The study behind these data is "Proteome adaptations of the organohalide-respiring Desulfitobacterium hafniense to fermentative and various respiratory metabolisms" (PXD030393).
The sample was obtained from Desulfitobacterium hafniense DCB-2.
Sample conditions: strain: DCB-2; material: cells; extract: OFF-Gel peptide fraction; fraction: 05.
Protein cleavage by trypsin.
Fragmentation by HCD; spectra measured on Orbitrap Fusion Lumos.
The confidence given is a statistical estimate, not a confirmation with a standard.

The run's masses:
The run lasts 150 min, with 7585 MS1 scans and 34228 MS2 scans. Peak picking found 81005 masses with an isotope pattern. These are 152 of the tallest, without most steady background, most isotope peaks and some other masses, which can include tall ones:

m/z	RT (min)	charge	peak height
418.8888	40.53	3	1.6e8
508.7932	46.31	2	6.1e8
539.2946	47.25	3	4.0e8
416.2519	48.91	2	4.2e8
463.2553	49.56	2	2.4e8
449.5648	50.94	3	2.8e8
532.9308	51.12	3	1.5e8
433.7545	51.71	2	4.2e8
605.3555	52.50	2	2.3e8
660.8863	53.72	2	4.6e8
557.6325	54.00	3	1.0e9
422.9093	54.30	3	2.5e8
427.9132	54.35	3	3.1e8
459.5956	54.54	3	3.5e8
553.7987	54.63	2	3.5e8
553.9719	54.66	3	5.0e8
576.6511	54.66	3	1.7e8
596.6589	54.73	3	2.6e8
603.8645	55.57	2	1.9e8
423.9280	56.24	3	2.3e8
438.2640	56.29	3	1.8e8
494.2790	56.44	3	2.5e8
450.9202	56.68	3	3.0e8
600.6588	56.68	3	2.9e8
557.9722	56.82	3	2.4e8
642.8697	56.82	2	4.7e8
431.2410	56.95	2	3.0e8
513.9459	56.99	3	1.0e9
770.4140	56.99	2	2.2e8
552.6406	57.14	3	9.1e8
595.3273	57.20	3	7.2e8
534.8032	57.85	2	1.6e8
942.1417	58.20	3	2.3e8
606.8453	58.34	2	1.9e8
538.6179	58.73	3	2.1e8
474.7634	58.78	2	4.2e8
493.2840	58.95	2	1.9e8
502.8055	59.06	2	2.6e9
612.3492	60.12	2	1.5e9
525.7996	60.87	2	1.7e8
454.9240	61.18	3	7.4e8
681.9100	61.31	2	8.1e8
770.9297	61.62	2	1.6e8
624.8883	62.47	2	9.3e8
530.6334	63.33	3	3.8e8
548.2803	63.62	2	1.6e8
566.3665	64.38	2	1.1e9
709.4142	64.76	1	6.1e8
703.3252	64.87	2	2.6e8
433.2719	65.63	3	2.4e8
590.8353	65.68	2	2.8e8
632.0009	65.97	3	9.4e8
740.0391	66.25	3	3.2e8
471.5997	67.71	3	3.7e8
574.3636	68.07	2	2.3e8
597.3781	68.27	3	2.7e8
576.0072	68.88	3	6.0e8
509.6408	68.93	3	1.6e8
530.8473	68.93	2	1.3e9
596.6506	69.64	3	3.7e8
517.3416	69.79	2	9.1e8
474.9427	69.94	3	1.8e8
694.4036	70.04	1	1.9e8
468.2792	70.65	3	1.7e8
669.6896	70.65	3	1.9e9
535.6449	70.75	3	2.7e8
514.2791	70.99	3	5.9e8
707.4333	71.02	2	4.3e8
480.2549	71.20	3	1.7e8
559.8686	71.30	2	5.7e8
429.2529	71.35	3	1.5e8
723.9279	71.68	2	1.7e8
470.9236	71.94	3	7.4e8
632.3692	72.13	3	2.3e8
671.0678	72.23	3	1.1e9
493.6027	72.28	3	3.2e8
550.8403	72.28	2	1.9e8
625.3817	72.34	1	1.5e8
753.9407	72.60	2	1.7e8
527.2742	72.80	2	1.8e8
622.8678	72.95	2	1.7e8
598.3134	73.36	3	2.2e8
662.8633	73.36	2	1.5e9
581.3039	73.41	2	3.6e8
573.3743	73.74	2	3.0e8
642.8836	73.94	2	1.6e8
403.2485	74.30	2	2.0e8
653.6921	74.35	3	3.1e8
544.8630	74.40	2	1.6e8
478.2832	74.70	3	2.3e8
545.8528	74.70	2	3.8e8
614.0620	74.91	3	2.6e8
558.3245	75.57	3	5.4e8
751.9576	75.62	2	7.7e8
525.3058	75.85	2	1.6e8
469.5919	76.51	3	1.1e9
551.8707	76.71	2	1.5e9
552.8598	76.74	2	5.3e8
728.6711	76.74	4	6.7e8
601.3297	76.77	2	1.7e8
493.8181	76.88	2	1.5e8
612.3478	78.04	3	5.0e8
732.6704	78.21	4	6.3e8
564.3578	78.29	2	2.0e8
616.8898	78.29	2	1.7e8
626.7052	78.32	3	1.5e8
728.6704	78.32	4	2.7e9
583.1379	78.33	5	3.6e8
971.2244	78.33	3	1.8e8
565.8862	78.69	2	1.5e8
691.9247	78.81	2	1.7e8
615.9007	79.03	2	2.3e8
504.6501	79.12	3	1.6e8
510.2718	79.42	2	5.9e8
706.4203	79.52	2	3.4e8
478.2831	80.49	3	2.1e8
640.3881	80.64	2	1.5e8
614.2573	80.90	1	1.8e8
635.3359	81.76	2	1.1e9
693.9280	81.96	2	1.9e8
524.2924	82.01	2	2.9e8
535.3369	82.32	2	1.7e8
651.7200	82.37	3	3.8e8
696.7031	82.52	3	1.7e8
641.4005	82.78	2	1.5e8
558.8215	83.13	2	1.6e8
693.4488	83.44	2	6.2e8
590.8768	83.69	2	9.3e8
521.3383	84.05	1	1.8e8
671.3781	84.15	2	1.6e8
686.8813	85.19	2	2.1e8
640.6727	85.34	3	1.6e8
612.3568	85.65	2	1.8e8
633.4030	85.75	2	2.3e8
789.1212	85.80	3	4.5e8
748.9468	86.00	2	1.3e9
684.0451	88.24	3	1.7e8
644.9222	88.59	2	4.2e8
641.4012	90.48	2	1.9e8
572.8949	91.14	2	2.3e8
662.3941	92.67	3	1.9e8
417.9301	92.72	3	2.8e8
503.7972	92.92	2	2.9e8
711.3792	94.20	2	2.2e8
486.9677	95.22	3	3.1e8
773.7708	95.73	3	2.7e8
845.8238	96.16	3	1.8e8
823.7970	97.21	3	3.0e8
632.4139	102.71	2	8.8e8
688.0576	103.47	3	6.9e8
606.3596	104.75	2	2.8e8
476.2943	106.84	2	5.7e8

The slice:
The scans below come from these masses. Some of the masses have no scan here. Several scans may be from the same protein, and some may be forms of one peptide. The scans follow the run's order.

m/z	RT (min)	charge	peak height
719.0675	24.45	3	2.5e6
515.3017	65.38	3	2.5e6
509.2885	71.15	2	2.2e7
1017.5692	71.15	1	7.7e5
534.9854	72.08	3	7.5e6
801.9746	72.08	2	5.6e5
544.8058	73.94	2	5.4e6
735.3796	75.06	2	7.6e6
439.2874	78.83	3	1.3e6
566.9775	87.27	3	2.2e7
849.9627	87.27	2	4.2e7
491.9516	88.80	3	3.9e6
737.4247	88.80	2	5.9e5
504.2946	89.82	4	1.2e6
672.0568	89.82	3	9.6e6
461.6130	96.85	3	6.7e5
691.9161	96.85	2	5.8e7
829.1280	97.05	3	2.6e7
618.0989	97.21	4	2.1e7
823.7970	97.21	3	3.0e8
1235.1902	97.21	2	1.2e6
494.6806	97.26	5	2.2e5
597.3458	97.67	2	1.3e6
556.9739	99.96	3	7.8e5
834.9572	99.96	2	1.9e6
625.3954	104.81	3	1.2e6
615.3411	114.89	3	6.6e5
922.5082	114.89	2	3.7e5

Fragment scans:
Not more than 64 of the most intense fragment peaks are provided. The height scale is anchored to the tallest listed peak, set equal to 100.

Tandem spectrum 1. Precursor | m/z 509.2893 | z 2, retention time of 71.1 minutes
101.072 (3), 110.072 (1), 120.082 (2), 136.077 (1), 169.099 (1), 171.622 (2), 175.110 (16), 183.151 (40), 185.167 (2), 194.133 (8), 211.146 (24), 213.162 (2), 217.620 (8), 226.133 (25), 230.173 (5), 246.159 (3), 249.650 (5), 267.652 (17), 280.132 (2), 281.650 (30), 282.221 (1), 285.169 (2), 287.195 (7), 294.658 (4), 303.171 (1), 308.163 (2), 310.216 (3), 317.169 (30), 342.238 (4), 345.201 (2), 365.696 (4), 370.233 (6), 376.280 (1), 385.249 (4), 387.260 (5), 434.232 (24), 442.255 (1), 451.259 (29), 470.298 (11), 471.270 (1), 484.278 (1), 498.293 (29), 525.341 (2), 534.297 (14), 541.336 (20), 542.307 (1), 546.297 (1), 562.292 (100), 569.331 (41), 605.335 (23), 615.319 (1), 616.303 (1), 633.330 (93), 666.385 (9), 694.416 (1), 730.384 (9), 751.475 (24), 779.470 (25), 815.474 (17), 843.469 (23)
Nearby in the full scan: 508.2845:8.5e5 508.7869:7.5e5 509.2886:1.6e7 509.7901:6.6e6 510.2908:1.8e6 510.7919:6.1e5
Matched peaks: 175.11 is y2, 385.25 is y4, 287.20 is b1, 434.23 is b2, 562.29 is b3, 633.33 is b4, 730.38 is b5, 843.47 is b6, 370.23 is b2-CH4SO, 498.29 is b3-CH4SO, 569.33 is b4-CH4SO, 615.32 is b4-H2O, 616.30 is b4-NH3, 666.39 is b5-CH4SO, 779.47 is b6-CH4SO, 534.30 is a3, 605.34 is a4, 815.47 is a6, 310.22 is internal PLV, 101.07 is Imm-Q, 230.17 is cleaved tag
Potential peptides:
* [+229.1629]-GM[+15.9949]QAPLVG 0.99

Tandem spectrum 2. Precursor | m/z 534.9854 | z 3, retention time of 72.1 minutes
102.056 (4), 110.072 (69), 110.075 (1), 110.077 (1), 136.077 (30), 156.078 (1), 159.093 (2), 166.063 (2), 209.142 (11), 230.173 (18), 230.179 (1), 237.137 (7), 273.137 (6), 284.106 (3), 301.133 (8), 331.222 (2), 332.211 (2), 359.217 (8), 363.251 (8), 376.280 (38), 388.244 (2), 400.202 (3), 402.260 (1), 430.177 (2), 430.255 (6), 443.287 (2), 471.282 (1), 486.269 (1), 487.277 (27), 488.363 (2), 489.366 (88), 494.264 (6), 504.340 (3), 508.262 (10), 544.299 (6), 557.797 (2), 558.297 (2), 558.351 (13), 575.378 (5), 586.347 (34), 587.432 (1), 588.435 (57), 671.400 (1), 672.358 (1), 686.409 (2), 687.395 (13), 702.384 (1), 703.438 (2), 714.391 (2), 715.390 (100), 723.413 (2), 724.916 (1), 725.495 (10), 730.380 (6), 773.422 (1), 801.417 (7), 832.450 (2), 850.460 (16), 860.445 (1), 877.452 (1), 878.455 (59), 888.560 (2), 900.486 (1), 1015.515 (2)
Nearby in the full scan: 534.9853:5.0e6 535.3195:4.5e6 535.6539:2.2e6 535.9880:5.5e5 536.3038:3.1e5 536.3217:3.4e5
Matched peaks: 376.28 is y1, 489.37 is y2, 588.44 is y3, 725.50 is y4, 363.25 is y4 2+, 888.56 is y5, 359.22 is b1, 430.26 is b2, 487.28 is b3, 586.35 is b4, 715.39 is b5, 878.46 is b6, 1015.52 is b7, 508.26 is b7 2+, 557.80 is b8 2+, 860.45 is b6-H2O, 331.22 is a1, 402.26 is a2, 558.35 is a4, 687.40 is a5, 850.46 is a6, 209.14 is internal HV-CO, 237.14 is internal HV, 273.14 is internal YH-CO, 301.13 is internal YH, 400.20 is internal YHV, 430.18 is internal EYH, 102.06 is Imm-E, 110.07 is Imm-H, 136.08 is Imm-Y, 230.17 is cleaved tag, 558.30 is b8 2+ M+1
Potential peptides:
* [+229.1629]-Q[+0.9840]AGVEYHVLK[+229.1629] 0.99

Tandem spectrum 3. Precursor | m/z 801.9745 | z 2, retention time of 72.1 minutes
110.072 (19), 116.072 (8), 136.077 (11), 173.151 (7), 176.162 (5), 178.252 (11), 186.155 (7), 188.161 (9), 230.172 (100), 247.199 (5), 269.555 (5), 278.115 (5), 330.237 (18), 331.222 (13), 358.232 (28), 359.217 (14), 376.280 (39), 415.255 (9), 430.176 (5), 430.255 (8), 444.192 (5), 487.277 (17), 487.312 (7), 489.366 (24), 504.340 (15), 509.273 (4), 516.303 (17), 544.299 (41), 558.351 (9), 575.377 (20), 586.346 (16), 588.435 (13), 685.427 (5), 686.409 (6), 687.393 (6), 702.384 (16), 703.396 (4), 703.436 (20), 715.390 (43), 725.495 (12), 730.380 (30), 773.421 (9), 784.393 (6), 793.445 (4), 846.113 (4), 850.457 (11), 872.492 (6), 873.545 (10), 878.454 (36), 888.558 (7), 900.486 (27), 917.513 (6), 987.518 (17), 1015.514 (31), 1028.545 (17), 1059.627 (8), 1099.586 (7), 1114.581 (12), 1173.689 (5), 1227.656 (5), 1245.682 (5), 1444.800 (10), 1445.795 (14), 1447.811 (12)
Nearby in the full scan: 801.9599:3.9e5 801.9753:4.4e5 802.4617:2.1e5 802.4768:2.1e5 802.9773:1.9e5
Same neutral mass as scan 2, in a different charge state and at about the same time. Recurring here: that scan's b5, b6, b7, y1, y2, y3, y4 and y5.
Matched peaks: 376.28 is y1, 489.37 is y2, 588.44 is y3, 725.50 is y4, 888.56 is y5, 1173.69 is y8, 359.22 is b1, 430.26 is b2, 487.28 is b3, 586.35 is b4, 715.39 is b5, 878.45 is b6, 1015.51 is b7, 1114.58 is b8, 331.22 is a1, 558.35 is a4, 687.39 is a5, 850.46 is a6, 987.52 is a7, 430.18 is internal EYH, 110.07 is Imm-H, 136.08 is Imm-Y, 230.17 is cleaved tag
Potential peptides:
* [+229.1629]-Q[+0.9840]AGVEYHVLK[+229.1629] 0.95

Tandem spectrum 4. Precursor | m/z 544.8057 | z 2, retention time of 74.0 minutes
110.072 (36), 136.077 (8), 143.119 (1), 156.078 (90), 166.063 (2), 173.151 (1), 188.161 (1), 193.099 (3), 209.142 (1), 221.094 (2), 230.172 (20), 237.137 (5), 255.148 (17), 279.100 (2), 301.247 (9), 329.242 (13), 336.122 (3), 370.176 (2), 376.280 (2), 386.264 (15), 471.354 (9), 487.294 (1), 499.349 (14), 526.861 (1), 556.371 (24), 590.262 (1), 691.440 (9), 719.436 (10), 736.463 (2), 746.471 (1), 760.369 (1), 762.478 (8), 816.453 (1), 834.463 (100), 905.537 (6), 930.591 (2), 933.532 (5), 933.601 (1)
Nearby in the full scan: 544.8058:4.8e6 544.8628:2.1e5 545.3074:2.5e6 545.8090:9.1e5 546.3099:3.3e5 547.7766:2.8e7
Matched peaks: 156.08 is y1, 255.15 is y2, 370.18 is y3, 590.26 is y5, 760.37 is y7, 329.24 is b1, 386.26 is b2, 499.35 is b3, 556.37 is b4, 719.44 is b5, 834.46 is b6, 933.53 is b7, 237.14 is y2-H2O, 816.45 is b6-H2O, 301.25 is a1, 471.35 is a3, 691.44 is a5, 905.54 is a7, 193.10 is internal GY-CO, 221.09 is internal GY, 279.10 is internal YD, 336.12 is internal GYD, 110.07 is Imm-H, 136.08 is Imm-Y, 230.17 is cleaved tag
Potential peptides:
* [+229.1629]-VGIGYDVH 0.99

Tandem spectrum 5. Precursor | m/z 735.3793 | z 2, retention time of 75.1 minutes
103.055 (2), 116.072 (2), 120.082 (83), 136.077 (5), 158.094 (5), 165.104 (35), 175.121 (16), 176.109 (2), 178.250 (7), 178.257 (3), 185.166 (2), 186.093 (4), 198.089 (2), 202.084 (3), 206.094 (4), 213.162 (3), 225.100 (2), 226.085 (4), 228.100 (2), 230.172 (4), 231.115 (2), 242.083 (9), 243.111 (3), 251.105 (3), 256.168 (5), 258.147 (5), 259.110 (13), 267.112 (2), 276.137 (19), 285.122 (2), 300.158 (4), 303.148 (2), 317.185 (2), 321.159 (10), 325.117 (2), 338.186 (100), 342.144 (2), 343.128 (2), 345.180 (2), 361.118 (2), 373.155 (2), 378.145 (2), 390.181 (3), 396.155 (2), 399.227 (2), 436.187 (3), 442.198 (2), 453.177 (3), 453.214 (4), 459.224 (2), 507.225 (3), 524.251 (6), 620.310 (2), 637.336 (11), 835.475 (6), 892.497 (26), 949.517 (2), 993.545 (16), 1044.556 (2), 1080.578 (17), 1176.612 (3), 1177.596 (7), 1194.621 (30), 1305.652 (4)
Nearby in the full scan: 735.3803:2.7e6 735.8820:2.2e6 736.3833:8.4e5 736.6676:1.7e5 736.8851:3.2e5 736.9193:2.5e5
Matched peaks: 175.12 is y1, 338.19 is y2, 453.21 is y3, 524.25 is y4, 637.34 is y5, 835.48 is y7, 892.50 is y8, 993.55 is y9, 1080.58 is y10, 1194.62 is y11, 276.14 is b2, 390.18 is b3, 158.09 is y1-NH3, 321.16 is y2-NH3, 436.19 is y3-NH3, 507.23 is y4-NH3, 620.31 is y5-NH3, 1176.61 is y11-H2O, 1177.60 is y11-NH3, 1305.65 is y12-NH3, 259.11 is b2-NH3, 373.16 is b3-NH3, 185.17 is internal VL-CO, 202.08 is internal NS, 213.16 is internal VL, 243.11 is internal QN, 256.17 is internal GVV, 258.15 is internal TGV, 300.16 is internal LAD, 345.18 is internal STGV, 399.23 is internal VLAD, 120.08 is Imm-F, 136.08 is Imm-Y
Potential peptides:
* FQNSTGVVLADYR 0.99

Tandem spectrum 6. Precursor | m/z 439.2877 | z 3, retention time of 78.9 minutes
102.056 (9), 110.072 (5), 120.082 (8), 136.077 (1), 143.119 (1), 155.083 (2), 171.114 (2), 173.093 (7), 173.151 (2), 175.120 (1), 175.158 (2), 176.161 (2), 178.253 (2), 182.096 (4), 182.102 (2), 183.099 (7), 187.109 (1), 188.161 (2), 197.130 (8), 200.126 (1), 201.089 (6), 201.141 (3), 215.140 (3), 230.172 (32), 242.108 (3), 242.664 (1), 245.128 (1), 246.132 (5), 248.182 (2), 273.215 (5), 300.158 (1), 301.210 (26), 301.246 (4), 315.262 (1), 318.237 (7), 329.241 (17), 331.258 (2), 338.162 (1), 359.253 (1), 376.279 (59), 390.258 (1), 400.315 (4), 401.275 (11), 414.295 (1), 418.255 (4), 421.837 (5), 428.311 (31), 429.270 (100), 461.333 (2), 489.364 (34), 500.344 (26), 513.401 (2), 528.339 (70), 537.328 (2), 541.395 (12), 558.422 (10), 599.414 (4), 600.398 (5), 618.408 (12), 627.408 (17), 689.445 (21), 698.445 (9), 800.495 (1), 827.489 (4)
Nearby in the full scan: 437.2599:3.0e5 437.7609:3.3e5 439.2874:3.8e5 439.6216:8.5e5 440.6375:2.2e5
Matched peaks: 376.28 is y1, 489.36 is y2, 618.41 is y3, 689.45 is y4, 301.21 is b1, 429.27 is b2, 528.34 is b3, 627.41 is b4, 698.45 is b5, 827.49 is b6, 359.25 is y1-NH3, 600.40 is y3-H2O, 273.22 is a1, 401.28 is a2, 500.34 is a3, 599.41 is a4, 143.12 is internal VA-CO, 171.11 is internal VA, 173.09 is internal AE-CO, 201.09 is internal AE, 300.16 is internal VAE, 102.06 is Imm-E, 230.17 is cleaved tag
Potential peptides:
* [+229.1629]-AQVVAEIK[+229.1629] 0.99

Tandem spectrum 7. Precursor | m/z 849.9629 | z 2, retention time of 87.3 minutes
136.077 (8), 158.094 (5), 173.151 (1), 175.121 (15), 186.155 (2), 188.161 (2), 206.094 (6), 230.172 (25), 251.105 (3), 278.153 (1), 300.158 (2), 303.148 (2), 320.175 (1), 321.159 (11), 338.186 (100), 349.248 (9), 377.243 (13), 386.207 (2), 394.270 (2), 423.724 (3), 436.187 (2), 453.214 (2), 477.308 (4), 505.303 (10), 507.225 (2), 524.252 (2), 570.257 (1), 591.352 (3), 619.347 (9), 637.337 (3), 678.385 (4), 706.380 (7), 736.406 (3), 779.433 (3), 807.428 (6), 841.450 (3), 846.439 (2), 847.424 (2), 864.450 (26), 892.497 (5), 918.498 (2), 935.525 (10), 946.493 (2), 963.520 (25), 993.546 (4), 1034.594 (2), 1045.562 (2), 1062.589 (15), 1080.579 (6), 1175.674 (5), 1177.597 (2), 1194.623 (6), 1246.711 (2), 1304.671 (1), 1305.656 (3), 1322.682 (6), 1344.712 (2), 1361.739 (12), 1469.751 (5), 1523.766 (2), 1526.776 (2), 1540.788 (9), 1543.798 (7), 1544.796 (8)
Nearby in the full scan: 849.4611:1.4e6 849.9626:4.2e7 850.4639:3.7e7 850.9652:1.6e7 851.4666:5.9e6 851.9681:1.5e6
Compared with scan 5, the neutral mass is about 229.17 Da heavier. Shared peaks include that scan's y2, y3, y4, y5, y8, y9, y10 and y11. Moved by the same mass: scan 5's b2 to 505.30, b3 to 619.35.
Matched peaks: 175.12 is y1, 338.19 is y2, 453.21 is y3, 524.25 is y4, 637.34 is y5, 736.41 is y6, 892.50 is y8, 993.55 is y9, 1080.58 is y10, 1194.62 is y11, 1322.68 is y12, 377.24 is b1, 505.30 is b2, 619.35 is b3, 706.38 is b4, 807.43 is b5, 864.45 is b6, 963.52 is b7, 1062.59 is b8, 1175.67 is b9, 1246.71 is b10, 1361.74 is b11, 158.09 is y1-NH3, 320.18 is y2-H2O, 321.16 is y2-NH3, 436.19 is y3-NH3, 507.23 is y4-NH3, 1177.60 is y11-NH3, 1304.67 is y12-H2O, 1305.66 is y12-NH3, 846.44 is b6-H2O, 847.42 is b6-NH3, 946.49 is b7-NH3, 1045.56 is b8-NH3, 1344.71 is b11-NH3, 349.25 is a1, 477.31 is a2, 591.35 is a3, 678.39 is a4, 779.43 is a5, 935.53 is a7, 1034.59 is a8, 841.45 is prec-NH3 2+, 300.16 is internal LAD, 136.08 is Imm-Y, 230.17 is cleaved tag
Potential peptides:
* [+229.1629]-FQNSTGVVLADYR 0.99

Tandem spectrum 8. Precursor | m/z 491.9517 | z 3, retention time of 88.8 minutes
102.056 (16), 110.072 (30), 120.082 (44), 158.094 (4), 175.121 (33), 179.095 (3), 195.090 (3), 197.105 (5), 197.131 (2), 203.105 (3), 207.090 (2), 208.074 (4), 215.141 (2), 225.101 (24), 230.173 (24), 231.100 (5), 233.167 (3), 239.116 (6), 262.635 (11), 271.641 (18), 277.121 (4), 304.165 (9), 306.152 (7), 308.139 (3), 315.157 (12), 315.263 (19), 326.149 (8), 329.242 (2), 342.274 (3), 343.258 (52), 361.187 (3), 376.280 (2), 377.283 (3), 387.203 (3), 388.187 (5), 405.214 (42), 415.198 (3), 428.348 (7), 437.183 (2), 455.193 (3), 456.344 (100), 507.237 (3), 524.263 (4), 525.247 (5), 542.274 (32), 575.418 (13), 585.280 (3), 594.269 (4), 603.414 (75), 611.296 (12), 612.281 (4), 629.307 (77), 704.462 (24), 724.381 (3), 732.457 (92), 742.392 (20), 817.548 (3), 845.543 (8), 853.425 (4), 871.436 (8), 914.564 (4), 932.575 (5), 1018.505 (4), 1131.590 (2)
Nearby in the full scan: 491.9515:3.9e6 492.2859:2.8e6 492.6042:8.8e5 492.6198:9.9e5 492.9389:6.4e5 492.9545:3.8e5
Matched peaks: 175.12 is y1, 304.17 is y2, 405.21 is y3, 542.27 is y4, 271.64 is y4 2+, 629.31 is y5, 315.16 is y5 2+, 742.39 is y6, 871.44 is y7, 1018.51 is y8, 1131.59 is y9, 343.26 is b1, 456.34 is b2, 603.41 is b3, 732.46 is b4, 845.54 is b5, 932.58 is b6, 158.09 is y1-NH3, 387.20 is y3-H2O, 388.19 is y3-NH3, 524.26 is y4-H2O, 525.25 is y4-NH3, 262.64 is y4-H2O 2+, 611.30 is y5-H2O, 612.28 is y5-NH3, 306.15 is y5-H2O 2+, 724.38 is y6-H2O, 853.43 is y7-H2O, 914.56 is b6-H2O, 315.26 is a1, 428.35 is a2, 575.42 is a3, 704.46 is a4, 817.55 is a5, 197.11 is internal SH-CO, 203.11 is internal TE-CO, 207.09 is internal SH-H2O, 225.10 is internal SH, 231.10 is internal TE, 239.12 is internal HT, 277.12 is internal FE, 308.14 is internal SHT-H2O, 326.15 is internal SHT, 455.19 is internal SHTE, 102.06 is Imm-E, 110.07 is Imm-H, 120.08 is Imm-F, 230.17 is cleaved tag
Potential peptides:
* [+229.1629]-ILFEISHTER 0.99

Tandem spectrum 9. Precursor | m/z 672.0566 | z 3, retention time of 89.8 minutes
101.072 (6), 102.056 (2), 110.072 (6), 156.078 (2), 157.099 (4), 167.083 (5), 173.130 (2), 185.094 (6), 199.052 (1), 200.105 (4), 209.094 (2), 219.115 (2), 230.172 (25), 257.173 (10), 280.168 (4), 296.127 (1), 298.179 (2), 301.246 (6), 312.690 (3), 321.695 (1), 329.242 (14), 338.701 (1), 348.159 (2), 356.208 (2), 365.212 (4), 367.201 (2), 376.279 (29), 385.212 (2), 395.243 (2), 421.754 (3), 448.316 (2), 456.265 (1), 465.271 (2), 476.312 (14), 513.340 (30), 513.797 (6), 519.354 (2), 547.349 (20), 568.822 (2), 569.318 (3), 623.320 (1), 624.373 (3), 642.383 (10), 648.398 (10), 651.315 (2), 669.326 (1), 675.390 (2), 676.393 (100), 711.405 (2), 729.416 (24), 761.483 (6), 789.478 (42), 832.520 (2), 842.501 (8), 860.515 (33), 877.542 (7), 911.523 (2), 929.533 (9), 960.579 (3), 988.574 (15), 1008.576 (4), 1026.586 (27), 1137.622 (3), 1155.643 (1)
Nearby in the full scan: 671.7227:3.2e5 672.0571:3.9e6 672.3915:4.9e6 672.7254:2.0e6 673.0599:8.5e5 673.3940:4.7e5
Matched peaks: 376.28 is y1, 513.34 is y2, 257.17 is y2 2+, 642.38 is y3, 321.70 is y3 2+, 729.42 is y4, 365.21 is y4 2+, 842.50 is y5, 421.75 is y5 2+, 929.53 is y6, 465.27 is y6 2+, 1026.59 is y7, 513.80 is y7 2+, 329.24 is b1, 476.31 is b2, 547.35 is b3, 676.39 is b4, 789.48 is b5, 860.52 is b6, 988.57 is b7, 624.37 is y3-H2O, 312.69 is y3-H2O 2+, 711.41 is y4-H2O, 356.21 is y4-H2O 2+, 911.52 is y6-H2O, 456.27 is y6-H2O 2+, 1008.58 is y7-H2O, 1137.62 is y8-NH3, 568.82 is y8-H2O 2+, 569.32 is y8-NH3 2+, 1155.64 is b9-NH3, 301.25 is a1, 448.32 is a2, 519.35 is a3, 648.40 is a4, 761.48 is a5, 832.52 is a6, 960.58 is a7, 157.10 is internal PS-CO, 167.08 is internal PS-H2O, 185.09 is internal PS, 200.11 is internal AQ, 219.12 is internal FA, 280.17 is internal PSL-H2O, 298.18 is internal PSL, 348.16 is internal FAE, 385.21 is internal AEIA, 651.32 is internal PSLSEH, 101.07 is Imm-Q, 102.06 is Imm-E, 110.07 is Imm-H, 230.17 is cleaved tag
Potential peptides:
* [+229.1629]-VFAEIAQPSLSEHK[+229.1629] 0.99

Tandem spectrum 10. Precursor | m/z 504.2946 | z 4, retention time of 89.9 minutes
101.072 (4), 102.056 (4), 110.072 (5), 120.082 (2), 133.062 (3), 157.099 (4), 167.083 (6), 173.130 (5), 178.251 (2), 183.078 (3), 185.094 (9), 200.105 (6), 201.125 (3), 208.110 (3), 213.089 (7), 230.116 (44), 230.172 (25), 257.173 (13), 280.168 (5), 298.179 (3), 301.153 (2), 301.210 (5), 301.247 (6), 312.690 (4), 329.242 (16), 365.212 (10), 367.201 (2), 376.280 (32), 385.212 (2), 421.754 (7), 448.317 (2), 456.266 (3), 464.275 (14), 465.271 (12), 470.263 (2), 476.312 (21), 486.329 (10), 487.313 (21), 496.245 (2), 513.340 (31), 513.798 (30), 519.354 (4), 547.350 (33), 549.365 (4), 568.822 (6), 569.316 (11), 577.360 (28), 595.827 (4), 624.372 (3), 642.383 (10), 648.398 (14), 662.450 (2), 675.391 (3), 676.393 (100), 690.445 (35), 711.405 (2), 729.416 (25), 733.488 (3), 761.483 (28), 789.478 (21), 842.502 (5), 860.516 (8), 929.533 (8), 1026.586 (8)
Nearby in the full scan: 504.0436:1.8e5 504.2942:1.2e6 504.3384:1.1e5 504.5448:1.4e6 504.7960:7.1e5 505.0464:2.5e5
Same neutral mass as scan 9, in a different charge state and at about the same time. The peaks in common include that scan's y4, y4 2+, y5, y5 2+, y6, y6 2+, y7 and y7 2+.
Matched peaks: 376.28 is y1, 513.34 is y2, 257.17 is y2 2+, 642.38 is y3, 729.42 is y4, 365.21 is y4 2+, 842.50 is y5, 421.75 is y5 2+, 929.53 is y6, 465.27 is y6 2+, 1026.59 is y7, 513.80 is y7 2+, 329.24 is b1, 476.31 is b2, 547.35 is b3, 676.39 is b4, 789.48 is b5, 860.52 is b6, 624.37 is y3-H2O, 312.69 is y3-H2O 2+, 711.41 is y4-H2O, 456.27 is y6-H2O 2+, 568.82 is y8-H2O 2+, 569.32 is y8-NH3 2+, 301.25 is a1, 448.32 is a2, 519.35 is a3, 648.40 is a4, 761.48 is a5, 157.10 is internal PS-CO, 167.08 is internal PS-H2O, 173.13 is internal SL-CO, 185.09 is internal PS, 200.11 is internal AQ, 201.13 is internal SL, 280.17 is internal PSL-H2O, 298.18 is internal PSL, 385.21 is internal AEIA, 101.07 is Imm-Q, 102.06 is Imm-E, 110.07 is Imm-H, 120.08 is Imm-F, 230.17 is cleaved tag
Potential peptides:
* [+229.1629]-VFAEIAQPSLSEHK[+229.1629] 0.99

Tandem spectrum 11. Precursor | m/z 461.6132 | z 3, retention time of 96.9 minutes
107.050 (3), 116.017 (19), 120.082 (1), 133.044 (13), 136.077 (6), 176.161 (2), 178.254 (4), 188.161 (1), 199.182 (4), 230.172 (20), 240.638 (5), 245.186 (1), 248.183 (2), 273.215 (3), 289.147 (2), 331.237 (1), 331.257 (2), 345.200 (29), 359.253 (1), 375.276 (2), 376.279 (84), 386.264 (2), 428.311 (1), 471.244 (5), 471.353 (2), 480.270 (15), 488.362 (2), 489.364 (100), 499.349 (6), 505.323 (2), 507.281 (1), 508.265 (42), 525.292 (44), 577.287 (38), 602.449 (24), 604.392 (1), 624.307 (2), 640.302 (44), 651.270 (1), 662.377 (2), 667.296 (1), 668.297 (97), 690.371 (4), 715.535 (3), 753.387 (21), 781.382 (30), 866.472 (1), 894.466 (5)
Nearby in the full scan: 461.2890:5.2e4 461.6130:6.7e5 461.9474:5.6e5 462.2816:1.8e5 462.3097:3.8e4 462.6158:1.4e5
Matched peaks: 376.28 is y1, 489.36 is y2, 245.19 is y2 2+, 602.45 is y3, 715.54 is y4, 345.20 is b1, 508.27 is b2, 668.30 is b3, 781.38 is b4, 894.47 is b5, 359.25 is y1-NH3, 471.35 is y2-H2O, 480.27 is a2, 640.30 is a3, 753.39 is a4, 866.47 is a5, 133.04 is Imm-C(cam), 136.08 is Imm-Y, 230.17 is cleaved tag
Potential peptides:
* [+229.1629]-DYC[+57.0215]LLLK[+229.1629] 0.99

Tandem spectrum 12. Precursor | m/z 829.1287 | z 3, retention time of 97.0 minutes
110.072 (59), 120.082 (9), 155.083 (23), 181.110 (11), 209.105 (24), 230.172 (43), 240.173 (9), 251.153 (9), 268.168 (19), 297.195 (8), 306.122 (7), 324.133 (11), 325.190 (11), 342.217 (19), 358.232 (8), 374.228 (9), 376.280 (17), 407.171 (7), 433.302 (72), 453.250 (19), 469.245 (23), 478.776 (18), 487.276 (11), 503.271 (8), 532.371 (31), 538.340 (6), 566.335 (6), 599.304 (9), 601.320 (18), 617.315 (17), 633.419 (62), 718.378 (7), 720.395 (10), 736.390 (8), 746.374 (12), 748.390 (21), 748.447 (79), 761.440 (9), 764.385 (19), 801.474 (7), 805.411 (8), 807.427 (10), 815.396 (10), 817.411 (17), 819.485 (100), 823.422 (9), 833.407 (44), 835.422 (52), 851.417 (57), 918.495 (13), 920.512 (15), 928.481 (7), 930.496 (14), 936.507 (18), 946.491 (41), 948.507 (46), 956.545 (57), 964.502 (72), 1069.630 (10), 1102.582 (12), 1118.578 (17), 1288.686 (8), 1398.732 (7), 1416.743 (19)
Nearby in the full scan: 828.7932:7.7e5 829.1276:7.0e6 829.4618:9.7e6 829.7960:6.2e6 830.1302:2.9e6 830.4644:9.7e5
Matched peaks: nothing assigned
Potential peptides: no confident match

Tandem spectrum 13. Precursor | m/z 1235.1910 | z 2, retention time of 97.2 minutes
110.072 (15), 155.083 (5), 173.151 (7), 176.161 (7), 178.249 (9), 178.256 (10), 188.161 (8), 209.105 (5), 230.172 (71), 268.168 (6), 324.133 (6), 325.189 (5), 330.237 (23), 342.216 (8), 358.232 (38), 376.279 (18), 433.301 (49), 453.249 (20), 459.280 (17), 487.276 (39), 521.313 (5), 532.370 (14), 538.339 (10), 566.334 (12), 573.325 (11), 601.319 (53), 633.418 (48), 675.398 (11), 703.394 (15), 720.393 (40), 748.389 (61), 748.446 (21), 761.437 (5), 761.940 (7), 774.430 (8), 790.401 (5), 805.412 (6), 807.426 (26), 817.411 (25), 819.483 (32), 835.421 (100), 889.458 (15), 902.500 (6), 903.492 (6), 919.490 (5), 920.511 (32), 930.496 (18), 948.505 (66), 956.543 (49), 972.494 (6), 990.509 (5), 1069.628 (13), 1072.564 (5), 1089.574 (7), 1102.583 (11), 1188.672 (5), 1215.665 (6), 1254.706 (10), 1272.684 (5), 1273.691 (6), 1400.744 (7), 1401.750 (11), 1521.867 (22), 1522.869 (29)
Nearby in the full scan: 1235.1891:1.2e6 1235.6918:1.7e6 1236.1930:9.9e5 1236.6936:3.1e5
Matched peaks: 376.28 is y1, 433.30 is y2, 532.37 is y3, 633.42 is y4, 748.45 is y5, 819.48 is y6, 956.54 is y7, 1069.63 is y8, 1254.71 is y10, 1521.87 is y13, 761.44 is y13 2+, 358.23 is b1, 487.28 is b2, 601.32 is b3, 748.39 is b4, 835.42 is b5, 948.51 is b6, 1102.58 is b8, 1215.67 is b9, 1272.68 is b10, 1400.74 is b11, 675.40 is y11-H2O 2+, 817.41 is b5-H2O, 930.50 is b6-H2O, 330.24 is a1, 459.28 is a2, 573.33 is a3, 720.39 is a4, 807.43 is a5, 920.51 is a6, 155.08 is internal PG, 209.11 is internal HA, 268.17 is internal LPG, 324.13 is internal HAD, 325.19 is internal PGLG, 453.25 is internal PGLGQ, 566.33 is internal PGLGQI, 110.07 is Imm-H, 230.17 is cleaved tag, 761.94 is y13 2+ M+1, 1273.69 is b10 M+1, 1401.75 is b11 M+1, 1522.87 is y13 M+1
Potential peptides:
* [+229.1629]-QENFSLPGLGQIHADTVGK[+229.1629] 0.99

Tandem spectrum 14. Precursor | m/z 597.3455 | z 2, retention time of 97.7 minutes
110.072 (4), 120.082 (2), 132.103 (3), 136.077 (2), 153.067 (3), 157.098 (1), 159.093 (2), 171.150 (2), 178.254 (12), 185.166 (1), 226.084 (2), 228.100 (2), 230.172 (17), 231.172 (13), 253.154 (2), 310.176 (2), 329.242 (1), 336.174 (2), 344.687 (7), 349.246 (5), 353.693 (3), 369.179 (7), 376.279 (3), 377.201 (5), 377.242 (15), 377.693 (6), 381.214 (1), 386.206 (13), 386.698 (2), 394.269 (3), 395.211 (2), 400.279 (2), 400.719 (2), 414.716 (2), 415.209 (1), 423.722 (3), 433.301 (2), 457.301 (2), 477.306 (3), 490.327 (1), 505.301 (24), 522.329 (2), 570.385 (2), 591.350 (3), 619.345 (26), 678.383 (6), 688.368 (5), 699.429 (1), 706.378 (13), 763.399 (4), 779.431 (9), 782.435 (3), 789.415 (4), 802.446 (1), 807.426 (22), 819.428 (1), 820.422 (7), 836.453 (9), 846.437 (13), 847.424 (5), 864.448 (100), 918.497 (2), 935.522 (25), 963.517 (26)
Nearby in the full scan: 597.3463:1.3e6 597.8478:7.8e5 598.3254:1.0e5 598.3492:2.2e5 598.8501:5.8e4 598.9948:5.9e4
Against scan 7, this peptide measures about 505.23 Da lighter. The peaks in common include that scan's b1, b2, b3, b4, b5, b6 and b7. Shifted by that mass: scan 7's y5 to 132.10 (y1 here), y6 to 231.17 (y2 here).
Matched peaks: 132.10 is y1, 231.17 is y2, 377.24 is b1, 505.30 is b2, 619.35 is b3, 706.38 is b4, 807.43 is b5, 864.45 is b6, 963.52 is b7, 688.37 is b4-H2O, 789.42 is b5-H2O, 846.44 is b6-H2O, 847.42 is b6-NH3, 349.25 is a1, 477.31 is a2, 591.35 is a3, 678.38 is a4, 779.43 is a5, 836.45 is a6, 935.52 is a7, 157.10 is internal GV, 120.08 is Imm-F, 230.17 is cleaved tag
Potential peptides:
* [+229.1629]-FQNSTGVVL 0.99

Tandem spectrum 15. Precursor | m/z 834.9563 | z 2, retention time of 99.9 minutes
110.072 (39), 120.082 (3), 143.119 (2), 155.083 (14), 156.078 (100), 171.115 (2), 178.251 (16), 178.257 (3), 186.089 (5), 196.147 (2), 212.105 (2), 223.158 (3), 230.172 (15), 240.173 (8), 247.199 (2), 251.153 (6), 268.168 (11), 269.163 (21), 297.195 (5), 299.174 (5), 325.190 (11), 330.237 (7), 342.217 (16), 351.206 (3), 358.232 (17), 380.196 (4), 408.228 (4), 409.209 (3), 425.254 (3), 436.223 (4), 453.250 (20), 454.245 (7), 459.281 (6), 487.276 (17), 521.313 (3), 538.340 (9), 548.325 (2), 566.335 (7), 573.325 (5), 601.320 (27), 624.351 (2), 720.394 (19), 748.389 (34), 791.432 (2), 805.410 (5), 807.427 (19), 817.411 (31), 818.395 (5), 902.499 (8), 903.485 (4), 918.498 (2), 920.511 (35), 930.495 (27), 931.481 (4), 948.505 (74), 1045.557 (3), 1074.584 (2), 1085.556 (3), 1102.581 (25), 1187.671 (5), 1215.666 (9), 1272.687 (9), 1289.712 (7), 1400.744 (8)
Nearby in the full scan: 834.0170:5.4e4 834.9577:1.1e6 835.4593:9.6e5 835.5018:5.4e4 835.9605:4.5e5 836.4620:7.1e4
Against scan 13, the neutral mass is about 800.47 Da lighter. Recurring here: that scan's b2, b3, b4, b6, b8, b9, b10 and b11. Shifted by that mass: that scan's y7 to 156.08 (y1 here), y8 to 269.16 (y2 here), y10 to 454.25 (y4 here).
Matched peaks: 156.08 is y1, 269.16 is y2, 454.25 is y4, 624.35 is y6, 358.23 is b1, 487.28 is b2, 601.32 is b3, 748.39 is b4, 948.51 is b6, 1045.56 is b7, 1102.58 is b8, 1215.67 is b9, 1272.69 is b10, 1400.74 is b11, 251.15 is y2-H2O, 380.20 is y3-NH3, 817.41 is b5-H2O, 818.40 is b5-NH3, 930.50 is b6-H2O, 931.48 is b6-NH3, 1085.56 is b8-NH3, 330.24 is a1, 459.28 is a2, 573.33 is a3, 720.39 is a4, 920.51 is a6, 1074.58 is a8, 1187.67 is a9, 143.12 is internal GL-CO, 155.08 is internal PG, 171.12 is internal GL, 186.09 is internal GQ, 268.17 is internal LPG, 299.17 is internal LGQ, 325.19 is internal PGLG, 453.25 is internal PGLGQ, 566.34 is internal PGLGQI, 110.07 is Imm-H, 120.08 is Imm-F, 230.17 is cleaved tag
Potential peptides:
* [+229.1629]-QENFSLPGLGQIH 0.99

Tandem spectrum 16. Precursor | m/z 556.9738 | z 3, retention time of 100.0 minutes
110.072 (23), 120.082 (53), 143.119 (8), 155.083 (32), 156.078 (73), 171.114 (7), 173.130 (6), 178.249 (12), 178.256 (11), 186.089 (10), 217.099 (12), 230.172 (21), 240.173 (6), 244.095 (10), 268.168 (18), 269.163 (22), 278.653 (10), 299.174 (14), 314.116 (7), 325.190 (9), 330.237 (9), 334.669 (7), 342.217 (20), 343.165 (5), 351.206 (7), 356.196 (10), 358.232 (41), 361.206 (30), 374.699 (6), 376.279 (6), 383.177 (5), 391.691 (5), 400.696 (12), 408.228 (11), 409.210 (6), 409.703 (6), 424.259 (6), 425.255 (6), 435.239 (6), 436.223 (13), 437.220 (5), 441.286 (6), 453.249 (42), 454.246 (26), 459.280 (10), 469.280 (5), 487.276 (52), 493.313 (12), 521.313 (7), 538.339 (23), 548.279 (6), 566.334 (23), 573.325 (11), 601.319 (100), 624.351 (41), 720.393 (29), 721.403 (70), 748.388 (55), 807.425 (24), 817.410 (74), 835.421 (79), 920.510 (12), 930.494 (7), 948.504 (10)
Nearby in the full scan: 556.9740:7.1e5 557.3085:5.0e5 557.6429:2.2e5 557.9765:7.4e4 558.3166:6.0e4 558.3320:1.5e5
The same neutral mass as scan 15, in a different charge state and at about the same time. The peaks in common include that scan's b2, b3, b4, b6, y1, y2, y4 and y6.
Matched peaks: 156.08 is y1, 269.16 is y2, 454.25 is y4, 624.35 is y6, 721.40 is y7, 361.21 is y7 2+, 358.23 is b1, 487.28 is b2, 601.32 is b3, 748.39 is b4, 835.42 is b5, 948.50 is b6, 437.22 is y4-NH3, 817.41 is b5-H2O, 930.49 is b6-H2O, 330.24 is a1, 459.28 is a2, 573.33 is a3, 720.39 is a4, 807.43 is a5, 920.51 is a6, 143.12 is internal GL-CO, 155.08 is internal PG, 171.11 is internal GL, 186.09 is internal GQ, 244.10 is internal EN, 268.17 is internal LPG, 299.17 is internal LGQ, 325.19 is internal PGLG, 356.20 is internal GLGQ, 453.25 is internal PGLGQ, 566.33 is internal PGLGQI, 110.07 is Imm-H, 120.08 is Imm-F, 230.17 is cleaved tag
Potential peptides:
* [+229.1629]-QENFSLPGLGQIH 0.99

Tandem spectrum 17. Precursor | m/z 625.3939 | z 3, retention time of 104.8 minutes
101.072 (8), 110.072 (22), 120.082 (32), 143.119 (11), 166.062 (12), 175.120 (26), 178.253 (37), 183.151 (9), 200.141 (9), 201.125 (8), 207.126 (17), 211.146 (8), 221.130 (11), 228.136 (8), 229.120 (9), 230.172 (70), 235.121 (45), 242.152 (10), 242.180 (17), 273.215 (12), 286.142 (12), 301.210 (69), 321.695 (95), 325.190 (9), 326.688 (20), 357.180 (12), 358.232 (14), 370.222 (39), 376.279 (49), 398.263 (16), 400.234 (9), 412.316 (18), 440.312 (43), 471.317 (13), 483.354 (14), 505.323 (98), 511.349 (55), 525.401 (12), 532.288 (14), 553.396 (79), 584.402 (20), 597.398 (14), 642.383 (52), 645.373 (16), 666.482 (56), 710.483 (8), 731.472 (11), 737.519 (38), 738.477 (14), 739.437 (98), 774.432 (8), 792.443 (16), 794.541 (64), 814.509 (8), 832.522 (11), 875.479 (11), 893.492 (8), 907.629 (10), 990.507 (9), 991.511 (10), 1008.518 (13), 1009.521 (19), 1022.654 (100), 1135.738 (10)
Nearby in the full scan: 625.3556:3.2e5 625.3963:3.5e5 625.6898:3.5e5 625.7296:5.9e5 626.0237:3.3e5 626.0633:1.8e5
Matched peaks: 376.28 is y1, 505.32 is y2, 642.38 is y3, 321.70 is y3 2+, 739.44 is y4, 370.22 is y4 2+, 440.31 is b2, 553.40 is b3, 666.48 is b4, 737.52 is b5, 794.54 is b6, 907.63 is b7, 1022.65 is b8, 1135.74 is b9, 412.32 is a2, 525.40 is a3, 183.15 is internal IP-CO, 201.13 is internal ID-CO, 207.13 is internal PH-CO, 211.15 is internal IP, 229.12 is internal ID, 235.12 is internal PH, 242.15 is internal LAG, 286.14 is internal GID, 357.18 is internal AGID, 110.07 is Imm-H, 230.17 is cleaved tag
Potential peptides:
* [+229.1629]-PLILAGIDIPHEK[+229.1629] 0.99

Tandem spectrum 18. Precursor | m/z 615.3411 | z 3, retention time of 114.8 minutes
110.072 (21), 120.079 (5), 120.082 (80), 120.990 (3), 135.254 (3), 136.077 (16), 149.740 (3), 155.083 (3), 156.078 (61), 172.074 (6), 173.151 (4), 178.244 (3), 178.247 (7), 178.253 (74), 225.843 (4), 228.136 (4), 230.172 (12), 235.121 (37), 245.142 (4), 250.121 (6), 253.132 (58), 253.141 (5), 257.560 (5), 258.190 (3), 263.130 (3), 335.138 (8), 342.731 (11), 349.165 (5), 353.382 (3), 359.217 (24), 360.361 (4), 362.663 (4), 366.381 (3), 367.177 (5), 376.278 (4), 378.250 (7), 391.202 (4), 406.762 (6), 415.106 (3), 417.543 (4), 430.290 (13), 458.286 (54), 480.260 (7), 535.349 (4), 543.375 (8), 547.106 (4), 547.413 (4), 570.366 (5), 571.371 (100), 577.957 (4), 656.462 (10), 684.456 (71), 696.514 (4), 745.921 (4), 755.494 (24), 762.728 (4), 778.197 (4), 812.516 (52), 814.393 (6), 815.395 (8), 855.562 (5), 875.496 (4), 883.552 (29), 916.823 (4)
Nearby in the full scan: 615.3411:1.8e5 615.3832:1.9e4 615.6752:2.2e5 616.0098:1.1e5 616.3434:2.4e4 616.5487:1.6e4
Matched peaks: 156.08 is y1, 253.13 is y2, 367.18 is y3, 480.26 is y4, 814.39 is y7, 359.22 is b1, 458.29 is b2, 571.37 is b3, 684.46 is b4, 755.49 is b5, 812.52 is b6, 883.55 is b7, 235.12 is y2-H2O, 349.17 is y3-H2O, 430.29 is a2, 543.38 is a3, 656.46 is a4, 855.56 is a7, 172.07 is internal GN, 228.14 is internal LN, 335.14 is internal GNY, 391.20 is internal NYL, 110.07 is Imm-H, 120.08 is Imm-F, 136.08 is Imm-Y, 230.17 is cleaved tag
Potential peptides:
* [+229.1629]-EVLLAGAFGNYLNPH 0.99

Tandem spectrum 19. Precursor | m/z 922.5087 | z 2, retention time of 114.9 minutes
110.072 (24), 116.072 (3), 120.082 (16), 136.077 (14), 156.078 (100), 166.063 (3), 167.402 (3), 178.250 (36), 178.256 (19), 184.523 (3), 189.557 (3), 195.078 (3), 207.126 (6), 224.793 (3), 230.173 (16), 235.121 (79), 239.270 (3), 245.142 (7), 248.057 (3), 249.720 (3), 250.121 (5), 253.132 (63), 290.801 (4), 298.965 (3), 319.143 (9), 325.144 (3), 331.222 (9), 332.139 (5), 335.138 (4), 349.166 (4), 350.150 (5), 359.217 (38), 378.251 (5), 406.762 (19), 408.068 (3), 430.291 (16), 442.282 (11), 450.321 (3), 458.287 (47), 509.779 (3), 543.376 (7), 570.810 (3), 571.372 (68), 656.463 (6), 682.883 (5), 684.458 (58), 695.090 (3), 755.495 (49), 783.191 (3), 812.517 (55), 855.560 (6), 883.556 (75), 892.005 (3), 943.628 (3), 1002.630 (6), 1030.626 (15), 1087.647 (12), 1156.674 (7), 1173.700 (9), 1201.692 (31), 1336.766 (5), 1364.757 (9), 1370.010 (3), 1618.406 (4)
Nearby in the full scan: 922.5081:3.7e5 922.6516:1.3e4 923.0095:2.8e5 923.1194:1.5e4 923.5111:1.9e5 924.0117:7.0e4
Same neutral mass as scan 18, in a different charge state and at about the same time. The peaks in common include scan 18's b2, b3, b4, b5, b6, b7, y1 and y2.
Matched peaks: 156.08 is y1, 253.13 is y2, 359.22 is b1, 458.29 is b2, 571.37 is b3, 684.46 is b4, 755.50 is b5, 812.52 is b6, 883.56 is b7, 1030.63 is b8, 1087.65 is b9, 1201.69 is b10, 1364.76 is b11, 235.12 is y2-H2O, 349.17 is y3-H2O, 350.15 is y3-NH3, 331.22 is a1, 430.29 is a2, 543.38 is a3, 656.46 is a4, 855.56 is a7, 1002.63 is a8, 1173.70 is a10, 1336.77 is a11, 319.14 is internal FGN, 335.14 is internal GNY, 110.07 is Imm-H, 120.08 is Imm-F, 136.08 is Imm-Y, 230.17 is cleaved tag
Potential peptides:
* [+229.1629]-EVLLAGAFGNYLNPH 0.99

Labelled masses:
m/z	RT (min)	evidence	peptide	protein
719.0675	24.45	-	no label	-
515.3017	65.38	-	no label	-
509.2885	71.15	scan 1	[+229.1629]-GM[+15.9949]QAPLVG	rplJ
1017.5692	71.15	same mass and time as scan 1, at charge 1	[+229.1629]-GM[+15.9949]QAPLVG	rplJ
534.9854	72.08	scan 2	[+229.1629]-Q[+0.9840]AGVEYHVLK[+229.1629]	rplJ
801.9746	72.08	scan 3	[+229.1629]-Q[+0.9840]AGVEYHVLK[+229.1629]	rplJ
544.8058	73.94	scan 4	[+229.1629]-VGIGYDVH	ispF
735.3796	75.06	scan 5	FQNSTGVVLADYR	rplJ
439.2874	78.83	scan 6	[+229.1629]-AQVVAEIK[+229.1629]	rplJ
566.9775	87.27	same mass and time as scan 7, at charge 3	[+229.1629]-FQNSTGVVLADYR	rplJ
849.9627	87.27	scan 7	[+229.1629]-FQNSTGVVLADYR	rplJ
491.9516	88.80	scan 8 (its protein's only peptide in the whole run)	[+229.1629]-ILFEISHTER	Plasmid stabilization system (B8FR26) (rests on one peptide)
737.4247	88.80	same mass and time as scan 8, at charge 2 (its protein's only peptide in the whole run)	[+229.1629]-ILFEISHTER	Plasmid stabilization system (B8FR26) (rests on one peptide)
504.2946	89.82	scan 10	[+229.1629]-VFAEIAQPSLSEHK[+229.1629]	Ferredoxin (B8FSA7)
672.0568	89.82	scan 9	[+229.1629]-VFAEIAQPSLSEHK[+229.1629]	Ferredoxin (B8FSA7)
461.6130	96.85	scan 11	[+229.1629]-DYC[+57.0215]LLLK[+229.1629]	Hydrogenase (NiFe) small subunit HydA (B8FWF7)
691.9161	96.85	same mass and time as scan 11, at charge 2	[+229.1629]-DYC[+57.0215]LLLK[+229.1629]	Hydrogenase (NiFe) small subunit HydA (B8FWF7)
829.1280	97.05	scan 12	no label	-
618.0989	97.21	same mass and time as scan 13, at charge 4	[+229.1629]-QENFSLPGLGQIHADTVGK[+229.1629]	Hydrogenase (NiFe) small subunit HydA (B8FWF7)
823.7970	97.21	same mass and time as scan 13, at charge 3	[+229.1629]-QENFSLPGLGQIHADTVGK[+229.1629]	Hydrogenase (NiFe) small subunit HydA (B8FWF7)
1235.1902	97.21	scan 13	[+229.1629]-QENFSLPGLGQIHADTVGK[+229.1629]	Hydrogenase (NiFe) small subunit HydA (B8FWF7)
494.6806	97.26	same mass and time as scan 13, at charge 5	[+229.1629]-QENFSLPGLGQIHADTVGK[+229.1629]	Hydrogenase (NiFe) small subunit HydA (B8FWF7)
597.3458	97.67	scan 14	[+229.1629]-FQNSTGVVL	rplJ
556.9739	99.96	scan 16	[+229.1629]-QENFSLPGLGQIH	Hydrogenase (NiFe) small subunit HydA (B8FWF7)
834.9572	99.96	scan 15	[+229.1629]-QENFSLPGLGQIH	Hydrogenase (NiFe) small subunit HydA (B8FWF7)
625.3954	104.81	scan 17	[+229.1629]-PLILAGIDIPHEK[+229.1629]	ispF
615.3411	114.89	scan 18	[+229.1629]-EVLLAGAFGNYLNPH	Ferredoxin (B8FSA7)
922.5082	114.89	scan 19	[+229.1629]-EVLLAGAFGNYLNPH	Ferredoxin (B8FSA7)

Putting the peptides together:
- Scans 1, 2, 3, 5, 6, 7 and 14: 5 peptides of Large ribosomal subunit protein uL10 (rplJ, B8G1V2). These scans cover residues 8-15, 18-30, 46-55 and 140-147 of its 174 residues.
- Scans 4 and 17: 2 peptides of 2-C-methyl-D-erythritol 2,4-cyclodiphosphate synthase (ispF, B8G1T9). These scans cover residues 4-11 and 18-30 of its 158 residues.
- Scans 9, 10, 18 and 19: 2 peptides of Ferredoxin (Dhaf_3879, B8FSA7). These scans cover residues 119-132 and 531-545 of its 616 residues.
- Scans 11, 13, 15 and 16: 3 peptides of Hydrogenase (NiFe) small subunit HydA (Dhaf_2743, B8FWF7). These scans cover residues 255-261 and 310-328 of its 362 residues.